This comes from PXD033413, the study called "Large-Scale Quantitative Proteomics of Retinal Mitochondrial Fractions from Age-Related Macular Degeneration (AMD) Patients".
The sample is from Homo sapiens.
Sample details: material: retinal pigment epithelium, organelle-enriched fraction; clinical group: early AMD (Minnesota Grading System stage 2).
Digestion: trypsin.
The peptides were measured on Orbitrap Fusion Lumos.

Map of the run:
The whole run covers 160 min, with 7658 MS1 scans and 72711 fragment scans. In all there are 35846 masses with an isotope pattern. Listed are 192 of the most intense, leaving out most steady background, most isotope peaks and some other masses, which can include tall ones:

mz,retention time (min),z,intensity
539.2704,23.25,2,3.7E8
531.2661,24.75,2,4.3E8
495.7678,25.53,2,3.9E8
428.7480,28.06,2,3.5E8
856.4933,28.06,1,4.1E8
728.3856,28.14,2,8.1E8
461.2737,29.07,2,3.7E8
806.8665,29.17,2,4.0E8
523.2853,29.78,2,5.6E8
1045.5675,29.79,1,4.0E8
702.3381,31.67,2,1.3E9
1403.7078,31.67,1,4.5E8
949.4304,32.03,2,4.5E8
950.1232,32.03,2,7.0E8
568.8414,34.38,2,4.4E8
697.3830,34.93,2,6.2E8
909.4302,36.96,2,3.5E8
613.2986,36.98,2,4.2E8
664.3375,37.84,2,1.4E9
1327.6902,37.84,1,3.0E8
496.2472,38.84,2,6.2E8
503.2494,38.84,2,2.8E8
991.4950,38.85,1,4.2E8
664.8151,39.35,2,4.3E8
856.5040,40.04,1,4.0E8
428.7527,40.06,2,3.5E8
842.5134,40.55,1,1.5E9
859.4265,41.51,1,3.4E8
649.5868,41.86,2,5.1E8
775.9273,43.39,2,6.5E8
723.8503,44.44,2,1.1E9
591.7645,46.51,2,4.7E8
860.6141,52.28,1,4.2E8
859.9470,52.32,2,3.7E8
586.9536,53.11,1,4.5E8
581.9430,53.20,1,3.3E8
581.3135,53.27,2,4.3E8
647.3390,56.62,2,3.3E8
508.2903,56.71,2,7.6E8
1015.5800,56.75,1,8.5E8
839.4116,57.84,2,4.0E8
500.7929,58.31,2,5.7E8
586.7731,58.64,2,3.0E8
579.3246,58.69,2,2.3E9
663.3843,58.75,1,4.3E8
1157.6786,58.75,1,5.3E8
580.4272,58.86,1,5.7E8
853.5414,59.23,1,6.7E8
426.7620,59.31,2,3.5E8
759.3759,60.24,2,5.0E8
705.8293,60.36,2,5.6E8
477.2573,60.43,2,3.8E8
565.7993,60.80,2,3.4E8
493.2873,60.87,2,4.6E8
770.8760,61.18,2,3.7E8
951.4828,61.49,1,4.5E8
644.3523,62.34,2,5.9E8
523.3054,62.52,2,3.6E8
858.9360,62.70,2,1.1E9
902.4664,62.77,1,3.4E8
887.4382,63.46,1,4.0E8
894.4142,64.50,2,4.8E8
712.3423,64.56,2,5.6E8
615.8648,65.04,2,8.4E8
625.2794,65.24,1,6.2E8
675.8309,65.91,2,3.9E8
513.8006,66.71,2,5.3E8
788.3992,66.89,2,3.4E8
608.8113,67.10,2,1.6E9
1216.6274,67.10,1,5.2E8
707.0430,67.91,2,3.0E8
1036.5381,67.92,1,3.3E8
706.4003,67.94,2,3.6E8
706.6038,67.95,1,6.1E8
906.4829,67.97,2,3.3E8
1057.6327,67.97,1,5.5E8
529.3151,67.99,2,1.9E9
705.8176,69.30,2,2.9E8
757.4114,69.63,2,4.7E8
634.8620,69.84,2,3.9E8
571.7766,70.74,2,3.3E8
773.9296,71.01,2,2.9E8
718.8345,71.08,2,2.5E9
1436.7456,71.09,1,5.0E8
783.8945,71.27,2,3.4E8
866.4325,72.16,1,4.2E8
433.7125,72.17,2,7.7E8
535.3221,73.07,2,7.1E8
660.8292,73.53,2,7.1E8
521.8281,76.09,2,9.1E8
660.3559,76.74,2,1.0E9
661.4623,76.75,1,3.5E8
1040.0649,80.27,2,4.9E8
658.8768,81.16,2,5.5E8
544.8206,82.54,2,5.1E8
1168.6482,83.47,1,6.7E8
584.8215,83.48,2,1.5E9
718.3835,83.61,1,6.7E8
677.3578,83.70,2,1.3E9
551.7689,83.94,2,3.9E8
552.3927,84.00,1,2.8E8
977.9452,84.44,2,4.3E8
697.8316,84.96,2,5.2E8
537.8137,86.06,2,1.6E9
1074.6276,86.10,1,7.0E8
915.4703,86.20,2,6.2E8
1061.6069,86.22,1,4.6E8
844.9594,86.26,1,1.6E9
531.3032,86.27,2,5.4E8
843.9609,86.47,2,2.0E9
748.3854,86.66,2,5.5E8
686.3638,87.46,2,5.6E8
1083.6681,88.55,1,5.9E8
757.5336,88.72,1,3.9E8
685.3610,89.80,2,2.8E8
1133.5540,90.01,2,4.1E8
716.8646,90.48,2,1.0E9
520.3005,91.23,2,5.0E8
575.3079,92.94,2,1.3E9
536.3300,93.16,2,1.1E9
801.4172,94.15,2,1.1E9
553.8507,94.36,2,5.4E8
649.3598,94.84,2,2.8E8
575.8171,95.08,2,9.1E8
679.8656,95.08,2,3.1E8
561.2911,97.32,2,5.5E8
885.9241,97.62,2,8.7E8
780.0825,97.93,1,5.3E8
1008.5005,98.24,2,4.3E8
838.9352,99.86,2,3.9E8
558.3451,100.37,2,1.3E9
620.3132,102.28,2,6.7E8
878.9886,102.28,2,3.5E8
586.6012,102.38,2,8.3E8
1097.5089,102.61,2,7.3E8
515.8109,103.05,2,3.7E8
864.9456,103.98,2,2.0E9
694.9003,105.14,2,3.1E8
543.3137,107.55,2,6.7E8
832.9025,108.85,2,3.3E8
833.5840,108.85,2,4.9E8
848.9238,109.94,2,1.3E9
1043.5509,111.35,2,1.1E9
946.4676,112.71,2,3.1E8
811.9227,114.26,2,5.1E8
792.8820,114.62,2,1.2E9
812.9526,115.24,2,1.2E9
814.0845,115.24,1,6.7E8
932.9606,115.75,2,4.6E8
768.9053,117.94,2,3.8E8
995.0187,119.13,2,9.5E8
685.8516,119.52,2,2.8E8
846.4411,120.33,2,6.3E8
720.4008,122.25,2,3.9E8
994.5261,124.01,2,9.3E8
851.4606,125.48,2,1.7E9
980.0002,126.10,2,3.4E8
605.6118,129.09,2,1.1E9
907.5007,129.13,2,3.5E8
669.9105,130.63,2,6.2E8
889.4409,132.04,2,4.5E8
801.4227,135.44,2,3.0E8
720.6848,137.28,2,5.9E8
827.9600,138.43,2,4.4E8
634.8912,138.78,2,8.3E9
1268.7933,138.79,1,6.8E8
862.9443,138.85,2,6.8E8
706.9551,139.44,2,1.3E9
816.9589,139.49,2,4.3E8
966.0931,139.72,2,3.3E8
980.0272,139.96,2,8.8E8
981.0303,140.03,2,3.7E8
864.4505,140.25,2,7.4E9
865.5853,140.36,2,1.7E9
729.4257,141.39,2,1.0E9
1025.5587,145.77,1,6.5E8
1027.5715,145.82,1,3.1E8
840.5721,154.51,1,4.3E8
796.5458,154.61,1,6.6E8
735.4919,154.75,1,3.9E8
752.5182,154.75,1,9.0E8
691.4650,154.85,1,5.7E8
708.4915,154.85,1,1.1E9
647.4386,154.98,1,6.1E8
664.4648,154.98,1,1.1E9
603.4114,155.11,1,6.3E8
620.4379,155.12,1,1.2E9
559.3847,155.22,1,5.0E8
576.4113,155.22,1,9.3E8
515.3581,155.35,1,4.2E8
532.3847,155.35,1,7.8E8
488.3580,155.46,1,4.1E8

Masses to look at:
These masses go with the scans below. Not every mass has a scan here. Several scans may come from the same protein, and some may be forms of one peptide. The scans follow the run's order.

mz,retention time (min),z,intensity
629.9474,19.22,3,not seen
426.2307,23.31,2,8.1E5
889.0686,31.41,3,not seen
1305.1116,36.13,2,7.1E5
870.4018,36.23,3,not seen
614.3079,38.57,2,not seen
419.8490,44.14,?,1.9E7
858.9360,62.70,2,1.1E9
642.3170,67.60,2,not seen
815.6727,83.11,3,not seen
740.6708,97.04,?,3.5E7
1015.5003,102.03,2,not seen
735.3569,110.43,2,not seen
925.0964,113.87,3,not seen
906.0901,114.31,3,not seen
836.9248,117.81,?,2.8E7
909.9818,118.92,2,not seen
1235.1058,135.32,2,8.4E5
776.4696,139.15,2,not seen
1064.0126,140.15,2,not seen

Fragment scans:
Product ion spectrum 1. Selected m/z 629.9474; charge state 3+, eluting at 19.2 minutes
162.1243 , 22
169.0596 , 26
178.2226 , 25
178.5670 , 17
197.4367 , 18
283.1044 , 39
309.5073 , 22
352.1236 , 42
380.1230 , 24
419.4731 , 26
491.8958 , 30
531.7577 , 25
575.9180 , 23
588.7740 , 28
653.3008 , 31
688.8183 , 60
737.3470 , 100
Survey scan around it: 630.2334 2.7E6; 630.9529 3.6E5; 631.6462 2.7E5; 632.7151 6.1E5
Assignments:
588.7740 y11^2
653.3008 y12^2 +E
688.8183 y13^2 +A
737.3470 y14^2 +P
169.0596 b2-18
283.1044 b3-18
Proposed sequence: EGNNPAEN(+0.98)GDAKTDQAQK (40%); EGNNPAENGDAKTDQAQ(+0.98)K (10%); EGNNPAENGDAKTDQ(+0.98)AQK (10%); another sequence or form (40%)
Source protein: Non-histone chromosomal protein HMG-17 (HMGN2, P05204), if the peptide is right

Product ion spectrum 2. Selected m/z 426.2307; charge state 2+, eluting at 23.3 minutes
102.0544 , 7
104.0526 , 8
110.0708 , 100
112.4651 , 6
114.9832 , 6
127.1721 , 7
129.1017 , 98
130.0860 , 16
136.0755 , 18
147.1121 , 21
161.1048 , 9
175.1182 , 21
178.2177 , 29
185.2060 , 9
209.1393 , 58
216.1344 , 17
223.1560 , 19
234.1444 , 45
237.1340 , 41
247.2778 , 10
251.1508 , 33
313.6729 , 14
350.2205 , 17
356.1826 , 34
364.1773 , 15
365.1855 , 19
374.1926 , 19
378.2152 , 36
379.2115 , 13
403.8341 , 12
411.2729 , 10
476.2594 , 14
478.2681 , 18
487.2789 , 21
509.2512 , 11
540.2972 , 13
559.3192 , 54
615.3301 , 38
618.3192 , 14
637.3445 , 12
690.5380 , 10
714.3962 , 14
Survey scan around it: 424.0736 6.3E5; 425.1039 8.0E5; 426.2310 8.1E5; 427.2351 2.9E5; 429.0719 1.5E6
Assignments:
147.1121 y1 +K
234.1444 y2 +S
365.1855 y3 +M
478.2681 y4 +L
615.3301 y5 +H
714.3962 y6 +V
237.1340 b2 +HV
374.1926 b3 +H
487.2789 b4 +L
618.3192 b5 +M
129.1017 y1-18
130.0860 y1-17
216.1344 y2-18
356.1826 b3-18
209.1393 a2
223.1560 internal-HL-28
251.1508 internal-HL
350.2205 internal-VHL
104.0526 immonium M
110.0708 immonium H
Proposed sequence: HVHLMSK (99%)
Source protein: 1-phosphatidylinositol 4,5-bisphosphate phosphodiesterase delta-1 (PLCD1, P51178)

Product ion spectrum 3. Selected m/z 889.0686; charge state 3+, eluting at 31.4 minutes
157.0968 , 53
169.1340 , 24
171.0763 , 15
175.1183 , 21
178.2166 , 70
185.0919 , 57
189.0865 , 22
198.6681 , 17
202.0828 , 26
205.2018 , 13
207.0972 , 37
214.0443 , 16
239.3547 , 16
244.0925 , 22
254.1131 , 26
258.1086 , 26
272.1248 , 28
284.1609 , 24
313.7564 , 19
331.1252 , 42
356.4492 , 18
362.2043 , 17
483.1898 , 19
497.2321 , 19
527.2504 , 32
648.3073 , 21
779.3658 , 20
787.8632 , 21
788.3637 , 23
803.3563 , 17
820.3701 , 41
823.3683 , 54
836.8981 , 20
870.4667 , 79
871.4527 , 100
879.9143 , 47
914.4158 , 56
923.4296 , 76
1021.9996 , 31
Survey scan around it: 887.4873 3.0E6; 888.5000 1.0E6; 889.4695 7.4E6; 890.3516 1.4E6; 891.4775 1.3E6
Assignments:
207.0972 y2 +TS
820.3701 y8
185.0919 b2 +SP
272.1248 b3 +S
823.3683 b17^2
879.9143 b18^2 +I
923.4296 b19^2 +S
189.0865 y2-18
803.3563 y8-17
254.1131 b3-18
914.4158 b19-18^2
157.0968 a2
284.1609 internal-SPV
331.1252 internal-SNE
527.2504 internal-PVSNE
Proposed sequence: SPSPSSPAAVNHHSSSDISPVSNESTS (60%); another sequence or form (40%)
Source protein: Peroxisomal membrane protein PEX14 (PEX14, O75381), if the peptide is right

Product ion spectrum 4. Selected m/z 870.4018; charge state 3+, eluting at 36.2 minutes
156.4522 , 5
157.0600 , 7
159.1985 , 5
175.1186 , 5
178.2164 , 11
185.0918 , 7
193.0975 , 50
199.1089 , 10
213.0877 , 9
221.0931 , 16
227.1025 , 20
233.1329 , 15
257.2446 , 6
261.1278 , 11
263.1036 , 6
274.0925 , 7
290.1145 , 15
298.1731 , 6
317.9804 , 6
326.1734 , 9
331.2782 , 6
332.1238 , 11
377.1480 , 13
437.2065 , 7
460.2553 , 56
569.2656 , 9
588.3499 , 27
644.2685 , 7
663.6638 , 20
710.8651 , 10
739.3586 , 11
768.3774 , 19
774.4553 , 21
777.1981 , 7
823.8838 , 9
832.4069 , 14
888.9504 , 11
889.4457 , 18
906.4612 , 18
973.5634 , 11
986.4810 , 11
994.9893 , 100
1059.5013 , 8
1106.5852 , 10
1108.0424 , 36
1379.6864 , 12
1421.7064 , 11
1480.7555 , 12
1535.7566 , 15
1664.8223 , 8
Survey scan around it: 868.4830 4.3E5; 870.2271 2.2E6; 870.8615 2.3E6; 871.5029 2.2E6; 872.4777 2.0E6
Assignments:
175.1186 y1 +R
460.2553 y4 +PST
588.3499 y5 +K
774.4553 y7 +SV
973.5634 y9 +AQ
710.8651 y14^2
1535.7566 y15 +D
768.3774 y15^2
832.4069 y16^2 +Q
888.9504 y17^2 +I
994.9893 y19^2 +PD
1059.5013 y20^2 +E
1108.0424 y21^2 +P
221.0931 b2 +GY
823.8838 y16-17^2
986.4810 y19-17^2
290.1145 b3-18
377.1480 b4-18
193.0975 a2
213.0877 internal-PD
326.1734 internal-PDI
569.2656 internal-PDIQD
889.4457 y17^2+i
Proposed sequence: GYSSPEPDIQDSSGSEAQSVKPSTR (99%)
Source protein: Oxysterol-binding protein-related protein 8 (OSBPL8, Q9BZF1)

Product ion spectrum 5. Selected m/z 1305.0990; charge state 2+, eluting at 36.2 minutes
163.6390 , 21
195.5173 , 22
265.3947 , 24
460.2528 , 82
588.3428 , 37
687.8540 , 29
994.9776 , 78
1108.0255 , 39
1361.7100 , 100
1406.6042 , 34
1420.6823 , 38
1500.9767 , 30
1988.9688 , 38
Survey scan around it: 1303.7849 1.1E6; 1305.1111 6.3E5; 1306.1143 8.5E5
Same neutral mass as scan 4, in a different charge state and at about the same time. The peaks in common include that scan's y4, y5, y19^2 and y21^2.
Assignments:
460.2528 y4
588.3428 y5 +K
1420.6823 y14
1988.9688 y19
994.9776 y19^2
1108.0255 y21^2 +PE
Proposed sequence: GYSSPEPDIQDSSGSEAQSVKPSTR (60%); another sequence or form (40%)
Source protein: Oxysterol-binding protein-related protein 8 (OSBPL8, Q9BZF1), if the peptide is right

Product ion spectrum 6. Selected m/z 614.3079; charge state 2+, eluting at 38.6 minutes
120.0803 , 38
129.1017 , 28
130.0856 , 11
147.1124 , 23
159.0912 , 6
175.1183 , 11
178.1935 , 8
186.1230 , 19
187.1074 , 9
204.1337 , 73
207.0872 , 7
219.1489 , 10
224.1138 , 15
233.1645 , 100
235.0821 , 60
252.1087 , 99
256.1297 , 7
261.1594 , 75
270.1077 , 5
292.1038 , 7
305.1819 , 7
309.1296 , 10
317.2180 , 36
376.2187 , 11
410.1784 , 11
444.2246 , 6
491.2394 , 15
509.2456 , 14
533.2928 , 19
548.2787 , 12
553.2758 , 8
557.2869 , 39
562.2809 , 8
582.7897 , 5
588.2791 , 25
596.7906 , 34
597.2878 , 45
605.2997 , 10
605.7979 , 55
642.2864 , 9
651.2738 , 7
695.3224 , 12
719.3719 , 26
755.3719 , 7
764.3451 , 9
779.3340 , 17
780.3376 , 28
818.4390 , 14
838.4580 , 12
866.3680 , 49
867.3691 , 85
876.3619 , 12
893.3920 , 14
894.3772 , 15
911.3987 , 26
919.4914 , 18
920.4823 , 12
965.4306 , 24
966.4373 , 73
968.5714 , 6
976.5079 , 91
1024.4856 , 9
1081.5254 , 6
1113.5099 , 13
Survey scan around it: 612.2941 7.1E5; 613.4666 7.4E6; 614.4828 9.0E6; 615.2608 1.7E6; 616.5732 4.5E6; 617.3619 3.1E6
Assignments:
147.1124 y1 +K
204.1337 y2 +G
317.2180 y3 +I
533.2928 y5 +SE
719.3719 y6 +W
818.4390 y7 +V
919.4914 y8 +T
976.5079 y9 +G
557.2869 y10^2 +H
252.1087 b2 +NH
309.1296 b3 +G
410.1784 b4 +T
509.2456 b5 +V
695.3224 b6 +W
911.3987 b8 +SE
1024.4856 b9 +I
129.1017 y1-18
130.0856 y1-17
186.1230 y2-18
187.1074 y2-17
548.2787 y10-18^2
235.0821 b2-17
292.1038 b3-17
491.2394 b5-18
764.3451 b7-18
893.3920 b8-18
894.3772 b8-17
224.1138 a2
605.2997 prec-18^2
605.7979 prec-17^2
444.2246 internal-GTVW
159.0912 immonium W
Proposed sequence: NHGTVWSEIGK (99%)
Source protein: Cytochrome P450 20A1 (CYP20A1, Q6UW02)
Looks chimeric with: LFVSGAC(+57.02)DASAK, charge 2, m/z 613.30; its peaks: b2 261.1594, y3 305.1819, y4 376.2187, y6 651.2738, y8 779.3340, y9 866.3680, y10 965.4306

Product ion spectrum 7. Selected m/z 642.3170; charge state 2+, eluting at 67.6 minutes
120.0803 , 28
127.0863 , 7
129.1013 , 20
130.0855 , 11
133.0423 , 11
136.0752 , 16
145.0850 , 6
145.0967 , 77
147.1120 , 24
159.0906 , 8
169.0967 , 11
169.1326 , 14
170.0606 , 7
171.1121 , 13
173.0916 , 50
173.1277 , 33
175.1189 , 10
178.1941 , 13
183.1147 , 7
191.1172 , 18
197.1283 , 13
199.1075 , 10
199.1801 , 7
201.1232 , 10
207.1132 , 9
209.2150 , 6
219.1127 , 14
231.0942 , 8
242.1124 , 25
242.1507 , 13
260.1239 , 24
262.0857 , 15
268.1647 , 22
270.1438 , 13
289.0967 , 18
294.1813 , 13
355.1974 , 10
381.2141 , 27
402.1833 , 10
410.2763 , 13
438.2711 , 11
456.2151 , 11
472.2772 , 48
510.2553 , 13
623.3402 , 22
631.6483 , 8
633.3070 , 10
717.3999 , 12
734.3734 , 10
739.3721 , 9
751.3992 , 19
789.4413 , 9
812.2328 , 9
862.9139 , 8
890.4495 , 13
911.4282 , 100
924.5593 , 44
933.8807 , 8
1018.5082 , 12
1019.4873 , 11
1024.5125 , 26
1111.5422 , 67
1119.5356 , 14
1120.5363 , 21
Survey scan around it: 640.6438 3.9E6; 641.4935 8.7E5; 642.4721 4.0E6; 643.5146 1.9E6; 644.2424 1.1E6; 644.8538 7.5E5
Assignments:
147.1120 y1 +K
294.1813 y2 +F
381.2141 y3 +S
510.2553 y4 +E
623.3402 y5 +L
751.3992 y6 +Q
911.4282 y7 +C(+57.02)
456.2151 y7^2
1024.5125 y8 +L
1111.5422 y9 +S
173.0916 b2 +TA
260.1239 b3 +S
129.1013 y1-18
130.0855 y1-17
734.3734 y6-17
242.1124 b3-18
355.1974 b4-18
145.0967 a2
633.3070 prec-18^2
173.1277 internal-SL-28
201.1232 internal-SL
242.1507 internal-QL
289.0967 internal-C(+57.02)Q
402.1833 internal-LC(+57.02)Q
120.0803 immonium F
133.0423 immonium C(cam)
Proposed sequence: TASLC(+57.02)QLESFK (99%)
Source protein: Tumor protein p63-regulated gene 1-like protein (TPRG1L, Q5T0D9)

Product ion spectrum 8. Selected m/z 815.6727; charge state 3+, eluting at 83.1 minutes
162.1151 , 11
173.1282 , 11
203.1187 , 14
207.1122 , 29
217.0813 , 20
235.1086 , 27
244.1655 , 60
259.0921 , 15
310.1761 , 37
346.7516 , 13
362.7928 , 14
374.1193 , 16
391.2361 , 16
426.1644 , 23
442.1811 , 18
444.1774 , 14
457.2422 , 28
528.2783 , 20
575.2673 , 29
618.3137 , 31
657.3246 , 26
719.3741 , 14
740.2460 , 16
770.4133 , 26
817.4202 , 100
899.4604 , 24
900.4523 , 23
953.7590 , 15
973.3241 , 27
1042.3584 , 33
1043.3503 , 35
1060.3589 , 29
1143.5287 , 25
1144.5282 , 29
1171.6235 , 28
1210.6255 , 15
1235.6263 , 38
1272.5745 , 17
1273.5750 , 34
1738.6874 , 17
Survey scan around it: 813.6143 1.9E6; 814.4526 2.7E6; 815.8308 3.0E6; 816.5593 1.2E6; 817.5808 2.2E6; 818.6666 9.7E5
Assignments:
310.1761 y2 +YK
457.2422 y3 +F
528.2783 y4 +A
657.3246 y5 +E
770.4133 y6 +I
899.4604 y7 +E
1143.5287 y9 +DE
1272.5745 y10 +E
973.3241 b8
1060.3589 b9 +S
1042.3584 b9-18
1043.3503 b9-17
374.1193 internal-EDE
1144.5282 y9+i
Proposed sequence: EC(+57.02)DHSQTDSLEDEEIEAFYK (99%)
Source protein: 1-phosphatidylinositol 4,5-bisphosphate phosphodiesterase delta-1 (PLCD1, P51178)

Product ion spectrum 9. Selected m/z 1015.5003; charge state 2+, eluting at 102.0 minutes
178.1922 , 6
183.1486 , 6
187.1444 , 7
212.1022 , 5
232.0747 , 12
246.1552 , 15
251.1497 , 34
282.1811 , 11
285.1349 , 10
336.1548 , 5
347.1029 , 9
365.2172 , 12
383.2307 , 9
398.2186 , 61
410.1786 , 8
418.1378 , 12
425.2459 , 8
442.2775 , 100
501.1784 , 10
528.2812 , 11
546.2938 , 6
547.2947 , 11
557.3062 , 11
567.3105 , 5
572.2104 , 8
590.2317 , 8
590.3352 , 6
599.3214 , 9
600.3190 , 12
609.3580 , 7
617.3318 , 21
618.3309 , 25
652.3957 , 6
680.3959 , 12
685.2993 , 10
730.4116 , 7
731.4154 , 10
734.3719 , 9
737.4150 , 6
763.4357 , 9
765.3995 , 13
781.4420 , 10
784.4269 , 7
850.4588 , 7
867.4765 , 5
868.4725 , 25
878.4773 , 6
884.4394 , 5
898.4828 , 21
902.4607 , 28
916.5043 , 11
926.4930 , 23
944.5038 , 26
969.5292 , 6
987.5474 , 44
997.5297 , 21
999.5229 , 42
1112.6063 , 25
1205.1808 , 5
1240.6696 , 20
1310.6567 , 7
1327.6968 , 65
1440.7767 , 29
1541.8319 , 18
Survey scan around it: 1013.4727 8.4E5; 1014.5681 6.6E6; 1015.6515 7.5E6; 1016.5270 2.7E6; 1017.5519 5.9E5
Assignments:
246.1552 y2 +GR(+14.02)
442.2775 y4 +PV
557.3062 y5 +D
784.4269 y7 +NI
898.4828 y8 +N
999.5229 y9 +T
1112.6063 y10 +I
1240.6696 y11 +Q
1327.6968 y12 +S
1440.7767 y13 +L
1541.8319 y14 +T
232.0747 b2 +AC(+57.02)
418.1378 b4 +AD
590.2317 b6 +AT
425.2459 y4-17
1310.6567 y12-17
572.2104 b6-18
685.2993 b7-18
347.1029 internal-C(+57.02)AD
Proposed sequence: AC(+57.02)ADATLSQITNNIDPVGR(+14.02) (85%); another sequence or form (15%)
Source protein: Guanine nucleotide-binding protein G(I)/G(S)/G(T) subunit beta-1 (GNB1, P62873)

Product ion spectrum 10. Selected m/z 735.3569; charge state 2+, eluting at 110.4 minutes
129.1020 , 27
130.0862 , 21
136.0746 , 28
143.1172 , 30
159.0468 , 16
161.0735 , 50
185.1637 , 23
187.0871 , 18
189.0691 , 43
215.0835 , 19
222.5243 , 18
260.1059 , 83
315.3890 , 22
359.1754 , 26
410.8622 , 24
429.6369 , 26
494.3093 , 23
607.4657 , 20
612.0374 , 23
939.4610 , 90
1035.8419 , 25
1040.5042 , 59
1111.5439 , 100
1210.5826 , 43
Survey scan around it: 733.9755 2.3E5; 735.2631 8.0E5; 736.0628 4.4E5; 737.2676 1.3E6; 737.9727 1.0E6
Assignments:
939.4610 y8
1040.5042 y9 +T
1111.5439 y10 +A
189.0691 b2 +GM
260.1059 b3 +A
359.1754 b4 +V
129.1020 y1-18
130.0862 y1-17
161.0735 a2
Proposed sequence: GMAVATGSWDSFLK (90%)
Source protein: Guanine nucleotide-binding protein G(I)/G(S)/G(T) subunit beta-1 (GNB1, P62873) (or a close relative)

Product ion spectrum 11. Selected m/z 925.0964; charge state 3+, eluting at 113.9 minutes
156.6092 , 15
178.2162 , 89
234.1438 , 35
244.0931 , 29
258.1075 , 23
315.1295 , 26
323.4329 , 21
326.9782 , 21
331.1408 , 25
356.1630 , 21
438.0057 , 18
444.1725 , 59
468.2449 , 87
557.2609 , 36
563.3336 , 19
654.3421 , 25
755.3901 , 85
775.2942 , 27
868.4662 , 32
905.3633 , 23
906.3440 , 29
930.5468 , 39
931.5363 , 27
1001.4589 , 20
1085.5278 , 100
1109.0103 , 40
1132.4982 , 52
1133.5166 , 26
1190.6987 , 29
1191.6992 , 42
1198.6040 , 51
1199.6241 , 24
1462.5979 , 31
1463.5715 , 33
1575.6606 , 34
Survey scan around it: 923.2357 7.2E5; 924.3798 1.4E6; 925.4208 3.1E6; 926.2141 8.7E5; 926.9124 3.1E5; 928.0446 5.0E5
Assignments:
234.1438 y2 +SK
468.2449 y4 +SF
654.3421 y6 +SV
755.3901 y7 +T
868.4662 y8 +I
1085.5278 y10 +C(+57.02)G
1198.6040 y11 +I
1109.0103 y19^2
315.1295 b3 +ADQ
444.1725 b4 +E
557.2609 b5 +L
1462.5979 b12
1575.6606 b13 +I
244.0931 internal-DQ
258.1075 internal-QE
331.1408 internal-IC(+57.02)G
Proposed sequence: ADQELMTYSH(+57.02)DNIIC(+57.02)GITSVSFSK (35%); another sequence or form (65%)
Source protein: Guanine nucleotide-binding protein G(I)/G(S)/G(T) subunit beta-1 (GNB1, P62873), if the peptide is right

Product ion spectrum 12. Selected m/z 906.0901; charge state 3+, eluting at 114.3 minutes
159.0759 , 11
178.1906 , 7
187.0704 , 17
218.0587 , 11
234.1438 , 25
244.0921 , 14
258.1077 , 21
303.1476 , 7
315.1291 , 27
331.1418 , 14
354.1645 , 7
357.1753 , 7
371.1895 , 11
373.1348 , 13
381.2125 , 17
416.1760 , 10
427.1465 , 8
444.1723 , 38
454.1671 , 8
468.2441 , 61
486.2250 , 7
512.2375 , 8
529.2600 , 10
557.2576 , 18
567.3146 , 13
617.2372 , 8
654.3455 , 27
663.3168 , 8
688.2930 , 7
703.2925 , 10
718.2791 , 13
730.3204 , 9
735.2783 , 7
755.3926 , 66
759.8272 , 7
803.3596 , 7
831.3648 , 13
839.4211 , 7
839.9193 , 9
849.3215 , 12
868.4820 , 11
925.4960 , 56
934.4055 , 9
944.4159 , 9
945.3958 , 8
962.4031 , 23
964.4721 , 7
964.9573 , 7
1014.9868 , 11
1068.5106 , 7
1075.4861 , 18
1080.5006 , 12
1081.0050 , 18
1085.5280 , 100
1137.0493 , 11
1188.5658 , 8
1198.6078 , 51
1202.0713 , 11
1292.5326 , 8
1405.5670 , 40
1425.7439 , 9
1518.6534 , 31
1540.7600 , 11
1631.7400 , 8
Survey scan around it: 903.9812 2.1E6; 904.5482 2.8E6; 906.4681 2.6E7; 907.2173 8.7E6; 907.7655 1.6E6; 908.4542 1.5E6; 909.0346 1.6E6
Assignments:
234.1438 y2 +SK
381.2125 y3 +F
468.2441 y4 +S
567.3146 y5 +V
654.3455 y6 +S
755.3926 y7 +T
868.4820 y8 +I
925.4960 y9 +G
1085.5280 y10 +C(+57.02)
1198.6078 y11 +I
1425.7439 y13 +NI
1540.7600 y14 +D
839.4211 y15^2 +H
964.4721 y17^2 +YS
1014.9868 y18^2 +T
1080.5006 y19^2 +M
1137.0493 y20^2 +L
187.0704 b2 +AD
315.1291 b3 +Q
444.1723 b4 +E
557.2576 b5 +L
688.2930 b6 +M
1405.5670 b12
703.2925 b12^2
1518.6534 b13 +I
759.8272 b13^2
1631.7400 b14 +I
1075.4861 b19^2
1068.5106 y10-17
427.1465 b4-17
934.4055 b8-18
159.0759 a2
416.1760 a4
529.2600 a5
218.0587 internal-C(+57.02)G
244.0921 internal-DQ
258.1077 internal-QE
331.1418 internal-IC(+57.02)G
371.1895 internal-QEL
373.1348 internal-DQE
454.1671 internal-SHDN
839.9193 y15^2+i
1081.0050 y19^2+i
Proposed sequence: ADQELMTYSHDNIIC(+57.02)GITSVSFSK (99%)
Source protein: Guanine nucleotide-binding protein G(I)/G(S)/G(T) subunit beta-1 (GNB1, P62873)

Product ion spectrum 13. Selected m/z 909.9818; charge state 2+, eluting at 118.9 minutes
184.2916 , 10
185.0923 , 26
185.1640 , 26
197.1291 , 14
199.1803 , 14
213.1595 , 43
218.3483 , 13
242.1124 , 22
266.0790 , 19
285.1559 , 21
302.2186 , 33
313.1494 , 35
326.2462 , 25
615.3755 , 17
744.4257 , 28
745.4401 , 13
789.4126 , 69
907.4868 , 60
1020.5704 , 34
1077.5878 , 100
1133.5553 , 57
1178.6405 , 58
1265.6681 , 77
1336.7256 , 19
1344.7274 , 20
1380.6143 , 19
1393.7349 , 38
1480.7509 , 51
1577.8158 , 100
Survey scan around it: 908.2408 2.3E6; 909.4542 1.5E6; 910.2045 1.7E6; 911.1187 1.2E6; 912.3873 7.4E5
Assignments:
302.2186 y2 +LR(+14.02)
615.3755 y5 +ALE
744.4257 y6 +E
907.4868 y7 +Y
1020.5704 y8 +I
1077.5878 y9 +G
1178.6405 y10 +T
1265.6681 y11 +S
1336.7256 y12 +A
1393.7349 y13 +G
1480.7509 y14 +S
1577.8158 y15 +P
789.4126 y15^2
185.0923 internal-PS
197.1291 internal-VP
242.1124 internal-PSG
313.1494 internal-PSGA
Proposed sequence: AAVPSGASTGIYEALELR(+14.02) (75%); AAVPSGASTGIYEALE(+14.02)LR (10%); another sequence or form (15%)
Source protein: Alpha-enolase (ENO1, P06733) (or a close relative)

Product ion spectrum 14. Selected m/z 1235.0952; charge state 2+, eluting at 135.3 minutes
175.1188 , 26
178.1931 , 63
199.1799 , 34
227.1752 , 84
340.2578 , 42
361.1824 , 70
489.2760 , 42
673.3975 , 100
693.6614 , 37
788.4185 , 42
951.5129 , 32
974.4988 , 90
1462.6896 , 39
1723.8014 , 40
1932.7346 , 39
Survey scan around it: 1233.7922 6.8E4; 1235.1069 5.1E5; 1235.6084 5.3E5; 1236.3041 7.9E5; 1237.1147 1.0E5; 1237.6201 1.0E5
Assignments:
175.1188 y1 +R
361.1824 y3 +AD
489.2760 y4 +K
673.3975 y6 +AL
788.4185 y7 +D
974.4988 y8 +W
1723.8014 y14
227.1752 b2 +LL
340.2578 b3 +L
199.1799 a2
Proposed sequence: LLLAGYDDFNC(+57.02)NVWDALKADR (90%)
Source protein: Guanine nucleotide-binding protein G(I)/G(S)/G(T) subunit beta-1 (GNB1, P62873)

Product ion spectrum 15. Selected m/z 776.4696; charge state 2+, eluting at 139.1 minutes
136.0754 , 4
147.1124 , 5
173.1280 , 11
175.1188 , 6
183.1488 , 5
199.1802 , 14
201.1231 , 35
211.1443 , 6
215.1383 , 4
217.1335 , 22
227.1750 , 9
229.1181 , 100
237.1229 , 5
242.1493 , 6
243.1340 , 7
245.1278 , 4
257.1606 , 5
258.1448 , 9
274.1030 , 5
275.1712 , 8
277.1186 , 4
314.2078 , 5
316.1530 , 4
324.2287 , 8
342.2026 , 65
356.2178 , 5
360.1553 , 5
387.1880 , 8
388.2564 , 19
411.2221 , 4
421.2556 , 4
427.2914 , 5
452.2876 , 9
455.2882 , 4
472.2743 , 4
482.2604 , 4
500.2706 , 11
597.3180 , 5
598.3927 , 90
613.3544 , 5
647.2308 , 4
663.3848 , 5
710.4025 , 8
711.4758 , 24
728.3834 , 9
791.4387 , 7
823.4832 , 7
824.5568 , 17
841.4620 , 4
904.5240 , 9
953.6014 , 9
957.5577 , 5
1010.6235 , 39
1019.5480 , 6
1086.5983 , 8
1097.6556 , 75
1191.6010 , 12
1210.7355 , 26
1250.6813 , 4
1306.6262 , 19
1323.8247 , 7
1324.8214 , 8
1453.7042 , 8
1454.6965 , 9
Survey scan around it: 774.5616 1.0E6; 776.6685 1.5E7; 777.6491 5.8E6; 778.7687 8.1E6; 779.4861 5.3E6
Assignments:
147.1124 y1 +K
275.1712 y2 +Q
388.2564 y3 +L
598.3927 y5 +PI
711.4758 y6 +L
824.5568 y7 +I
953.6014 y8 +E
1010.6235 y9 +G
1097.6556 y10 +S
1210.7355 y11 +L
1323.8247 y12 +L
229.1181 b2 +VE
342.2026 b3 +L
455.2882 b4 +L
728.3834 b7 +SGE
841.4620 b8 +I
257.1606 y2-18
258.1448 y2-17
201.1231 a2
314.2078 a3
427.2914 a4
183.1488 internal-LP-28
199.1802 internal-LL-28
211.1443 internal-LP
215.1383 internal-EL-28
227.1750 internal-LL
242.1493 internal-LQ
243.1340 internal-EL
274.1030 internal-SGE
324.2287 internal-ILP
356.2178 internal-ELL
387.1880 internal-LSGE
452.2876 internal-PILQ
1324.8214 y12+i
Proposed sequence: VELLSGEILPILQK (99%)
Source protein: Peroxisomal acyl-coenzyme A oxidase 2 (ACOX2, Q99424)

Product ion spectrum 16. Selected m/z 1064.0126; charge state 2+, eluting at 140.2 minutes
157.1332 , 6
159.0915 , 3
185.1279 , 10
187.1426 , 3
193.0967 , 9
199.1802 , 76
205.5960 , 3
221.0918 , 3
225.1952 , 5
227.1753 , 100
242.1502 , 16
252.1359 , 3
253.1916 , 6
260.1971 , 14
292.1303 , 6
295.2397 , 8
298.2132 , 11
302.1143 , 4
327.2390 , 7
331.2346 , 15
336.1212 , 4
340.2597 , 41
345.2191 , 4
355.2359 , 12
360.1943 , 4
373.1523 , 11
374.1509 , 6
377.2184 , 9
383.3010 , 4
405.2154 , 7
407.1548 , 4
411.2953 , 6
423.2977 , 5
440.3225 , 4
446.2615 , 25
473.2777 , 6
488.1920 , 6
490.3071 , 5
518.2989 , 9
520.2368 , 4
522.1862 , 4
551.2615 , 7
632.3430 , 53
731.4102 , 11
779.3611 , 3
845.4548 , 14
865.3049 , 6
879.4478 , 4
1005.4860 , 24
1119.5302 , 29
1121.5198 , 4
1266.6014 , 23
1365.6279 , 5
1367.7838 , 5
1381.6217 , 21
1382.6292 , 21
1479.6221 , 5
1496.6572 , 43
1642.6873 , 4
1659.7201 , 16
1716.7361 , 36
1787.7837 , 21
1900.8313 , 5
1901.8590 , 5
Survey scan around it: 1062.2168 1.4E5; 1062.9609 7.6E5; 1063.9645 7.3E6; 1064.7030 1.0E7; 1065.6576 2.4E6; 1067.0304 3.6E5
Against scan 14, the neutral mass is about 342.17 Da lighter. Shared peaks include that scan's b2 and b3. Moved by the same mass: that scan's y6 to 331.2346 (y3 here), y7 to 446.2615 (y4 here), y8 to 632.3430 (y5 here), y14 to 1381.6217 (y11 here).
Assignments:
260.1971 y2 +LK
331.2346 y3 +A
446.2615 y4 +D
632.3430 y5 +W
731.4102 y6 +V
845.4548 y7 +N
1005.4860 y8 +C(+57.02)
1119.5302 y9 +N
1266.6014 y10 +F
1381.6217 y11 +D
1496.6572 y12 +D
1659.7201 y13 +Y
1716.7361 y14 +G
1787.7837 y15 +A
227.1753 b2 +LL
340.2597 b3 +L
411.2953 b4 +A
551.2615 y9-18^2
1479.6221 y12-17
1642.6873 y13-17
199.1802 a2
383.3010 a4
157.1332 internal-LA-28
185.1279 internal-LA
193.0967 internal-GY-28
221.0918 internal-GY
242.1502 internal-LAG
292.1303 internal-AGY
298.2132 internal-LLA
302.1143 internal-WD
336.1212 internal-GYD
355.2359 internal-LLAG
373.1523 internal-WDA
374.1509 internal-C(+57.02)NV
405.2154 internal-LAGY
407.1548 internal-AGYD
488.1920 internal-NC(+57.02)NV
159.0915 immonium W
1382.6292 y11+i
Proposed sequence: LLLAGYDDFNC(+57.02)NVWDALK (99%)
Source protein: Guanine nucleotide-binding protein G(I)/G(S)/G(T) subunit beta-1 (GNB1, P62873)

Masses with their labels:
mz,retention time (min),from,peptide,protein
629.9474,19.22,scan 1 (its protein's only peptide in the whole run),EGNNPAEN(+0.98)GDAKTDQAQK (only a guess),"HMGN2, if the peptide is right (rests on one peptide)"
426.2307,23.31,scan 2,HVHLMSK,PLCD1
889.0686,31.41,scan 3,SPSPSSPAAVNHHSSSDISPVSNESTS (uncertain),"PEX14, if the peptide is right"
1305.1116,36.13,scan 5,GYSSPEPDIQDSSGSEAQSVKPSTR (uncertain),"OSBPL8, if the peptide is right"
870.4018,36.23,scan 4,GYSSPEPDIQDSSGSEAQSVKPSTR,OSBPL8
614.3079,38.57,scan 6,NHGTVWSEIGK,CYP20A1
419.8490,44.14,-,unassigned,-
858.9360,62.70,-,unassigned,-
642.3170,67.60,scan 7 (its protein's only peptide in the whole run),TASLC(+57.02)QLESFK,TPRG1L (rests on one peptide)
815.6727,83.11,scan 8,EC(+57.02)DHSQTDSLEDEEIEAFYK,PLCD1
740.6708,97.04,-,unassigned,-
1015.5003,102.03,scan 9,AC(+57.02)ADATLSQITNNIDPVGR(+14.02),GNB1
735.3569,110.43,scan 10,GMAVATGSWDSFLK,GNB1 (or a close relative)
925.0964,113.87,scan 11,ADQELMTYSH(+57.02)DNIIC(+57.02)GITSVSFSK (only a guess),"GNB1, if the peptide is right"
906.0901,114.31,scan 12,ADQELMTYSHDNIIC(+57.02)GITSVSFSK,GNB1
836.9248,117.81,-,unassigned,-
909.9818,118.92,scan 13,AAVPSGASTGIYEALELR(+14.02) (site uncertain),ENO1 (or a close relative)
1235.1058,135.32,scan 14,LLLAGYDDFNC(+57.02)NVWDALKADR,GNB1
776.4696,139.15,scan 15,VELLSGEILPILQK,ACOX2
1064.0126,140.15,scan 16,LLLAGYDDFNC(+57.02)NVWDALK,GNB1

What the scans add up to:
- Scans 2 and 8: 2 peptides of 1-phosphatidylinositol 4,5-bisphosphate phosphodiesterase delta-1 (PLCD1, P51178). These scans cover residues 187-206 and 732-738 of its 756 residues.
- Scans 9, 10, 12, 14 and 16: 5 peptides of Guanine nucleotide-binding protein G(I)/G(S)/G(T) subunit beta-1 (GNB1, P62873). These scans cover residues 24-42, 257-280, 284-304 and 324-337 of its 340 residues. 1 of the peptides could also come from a close relative. Scan 11 may belong here too.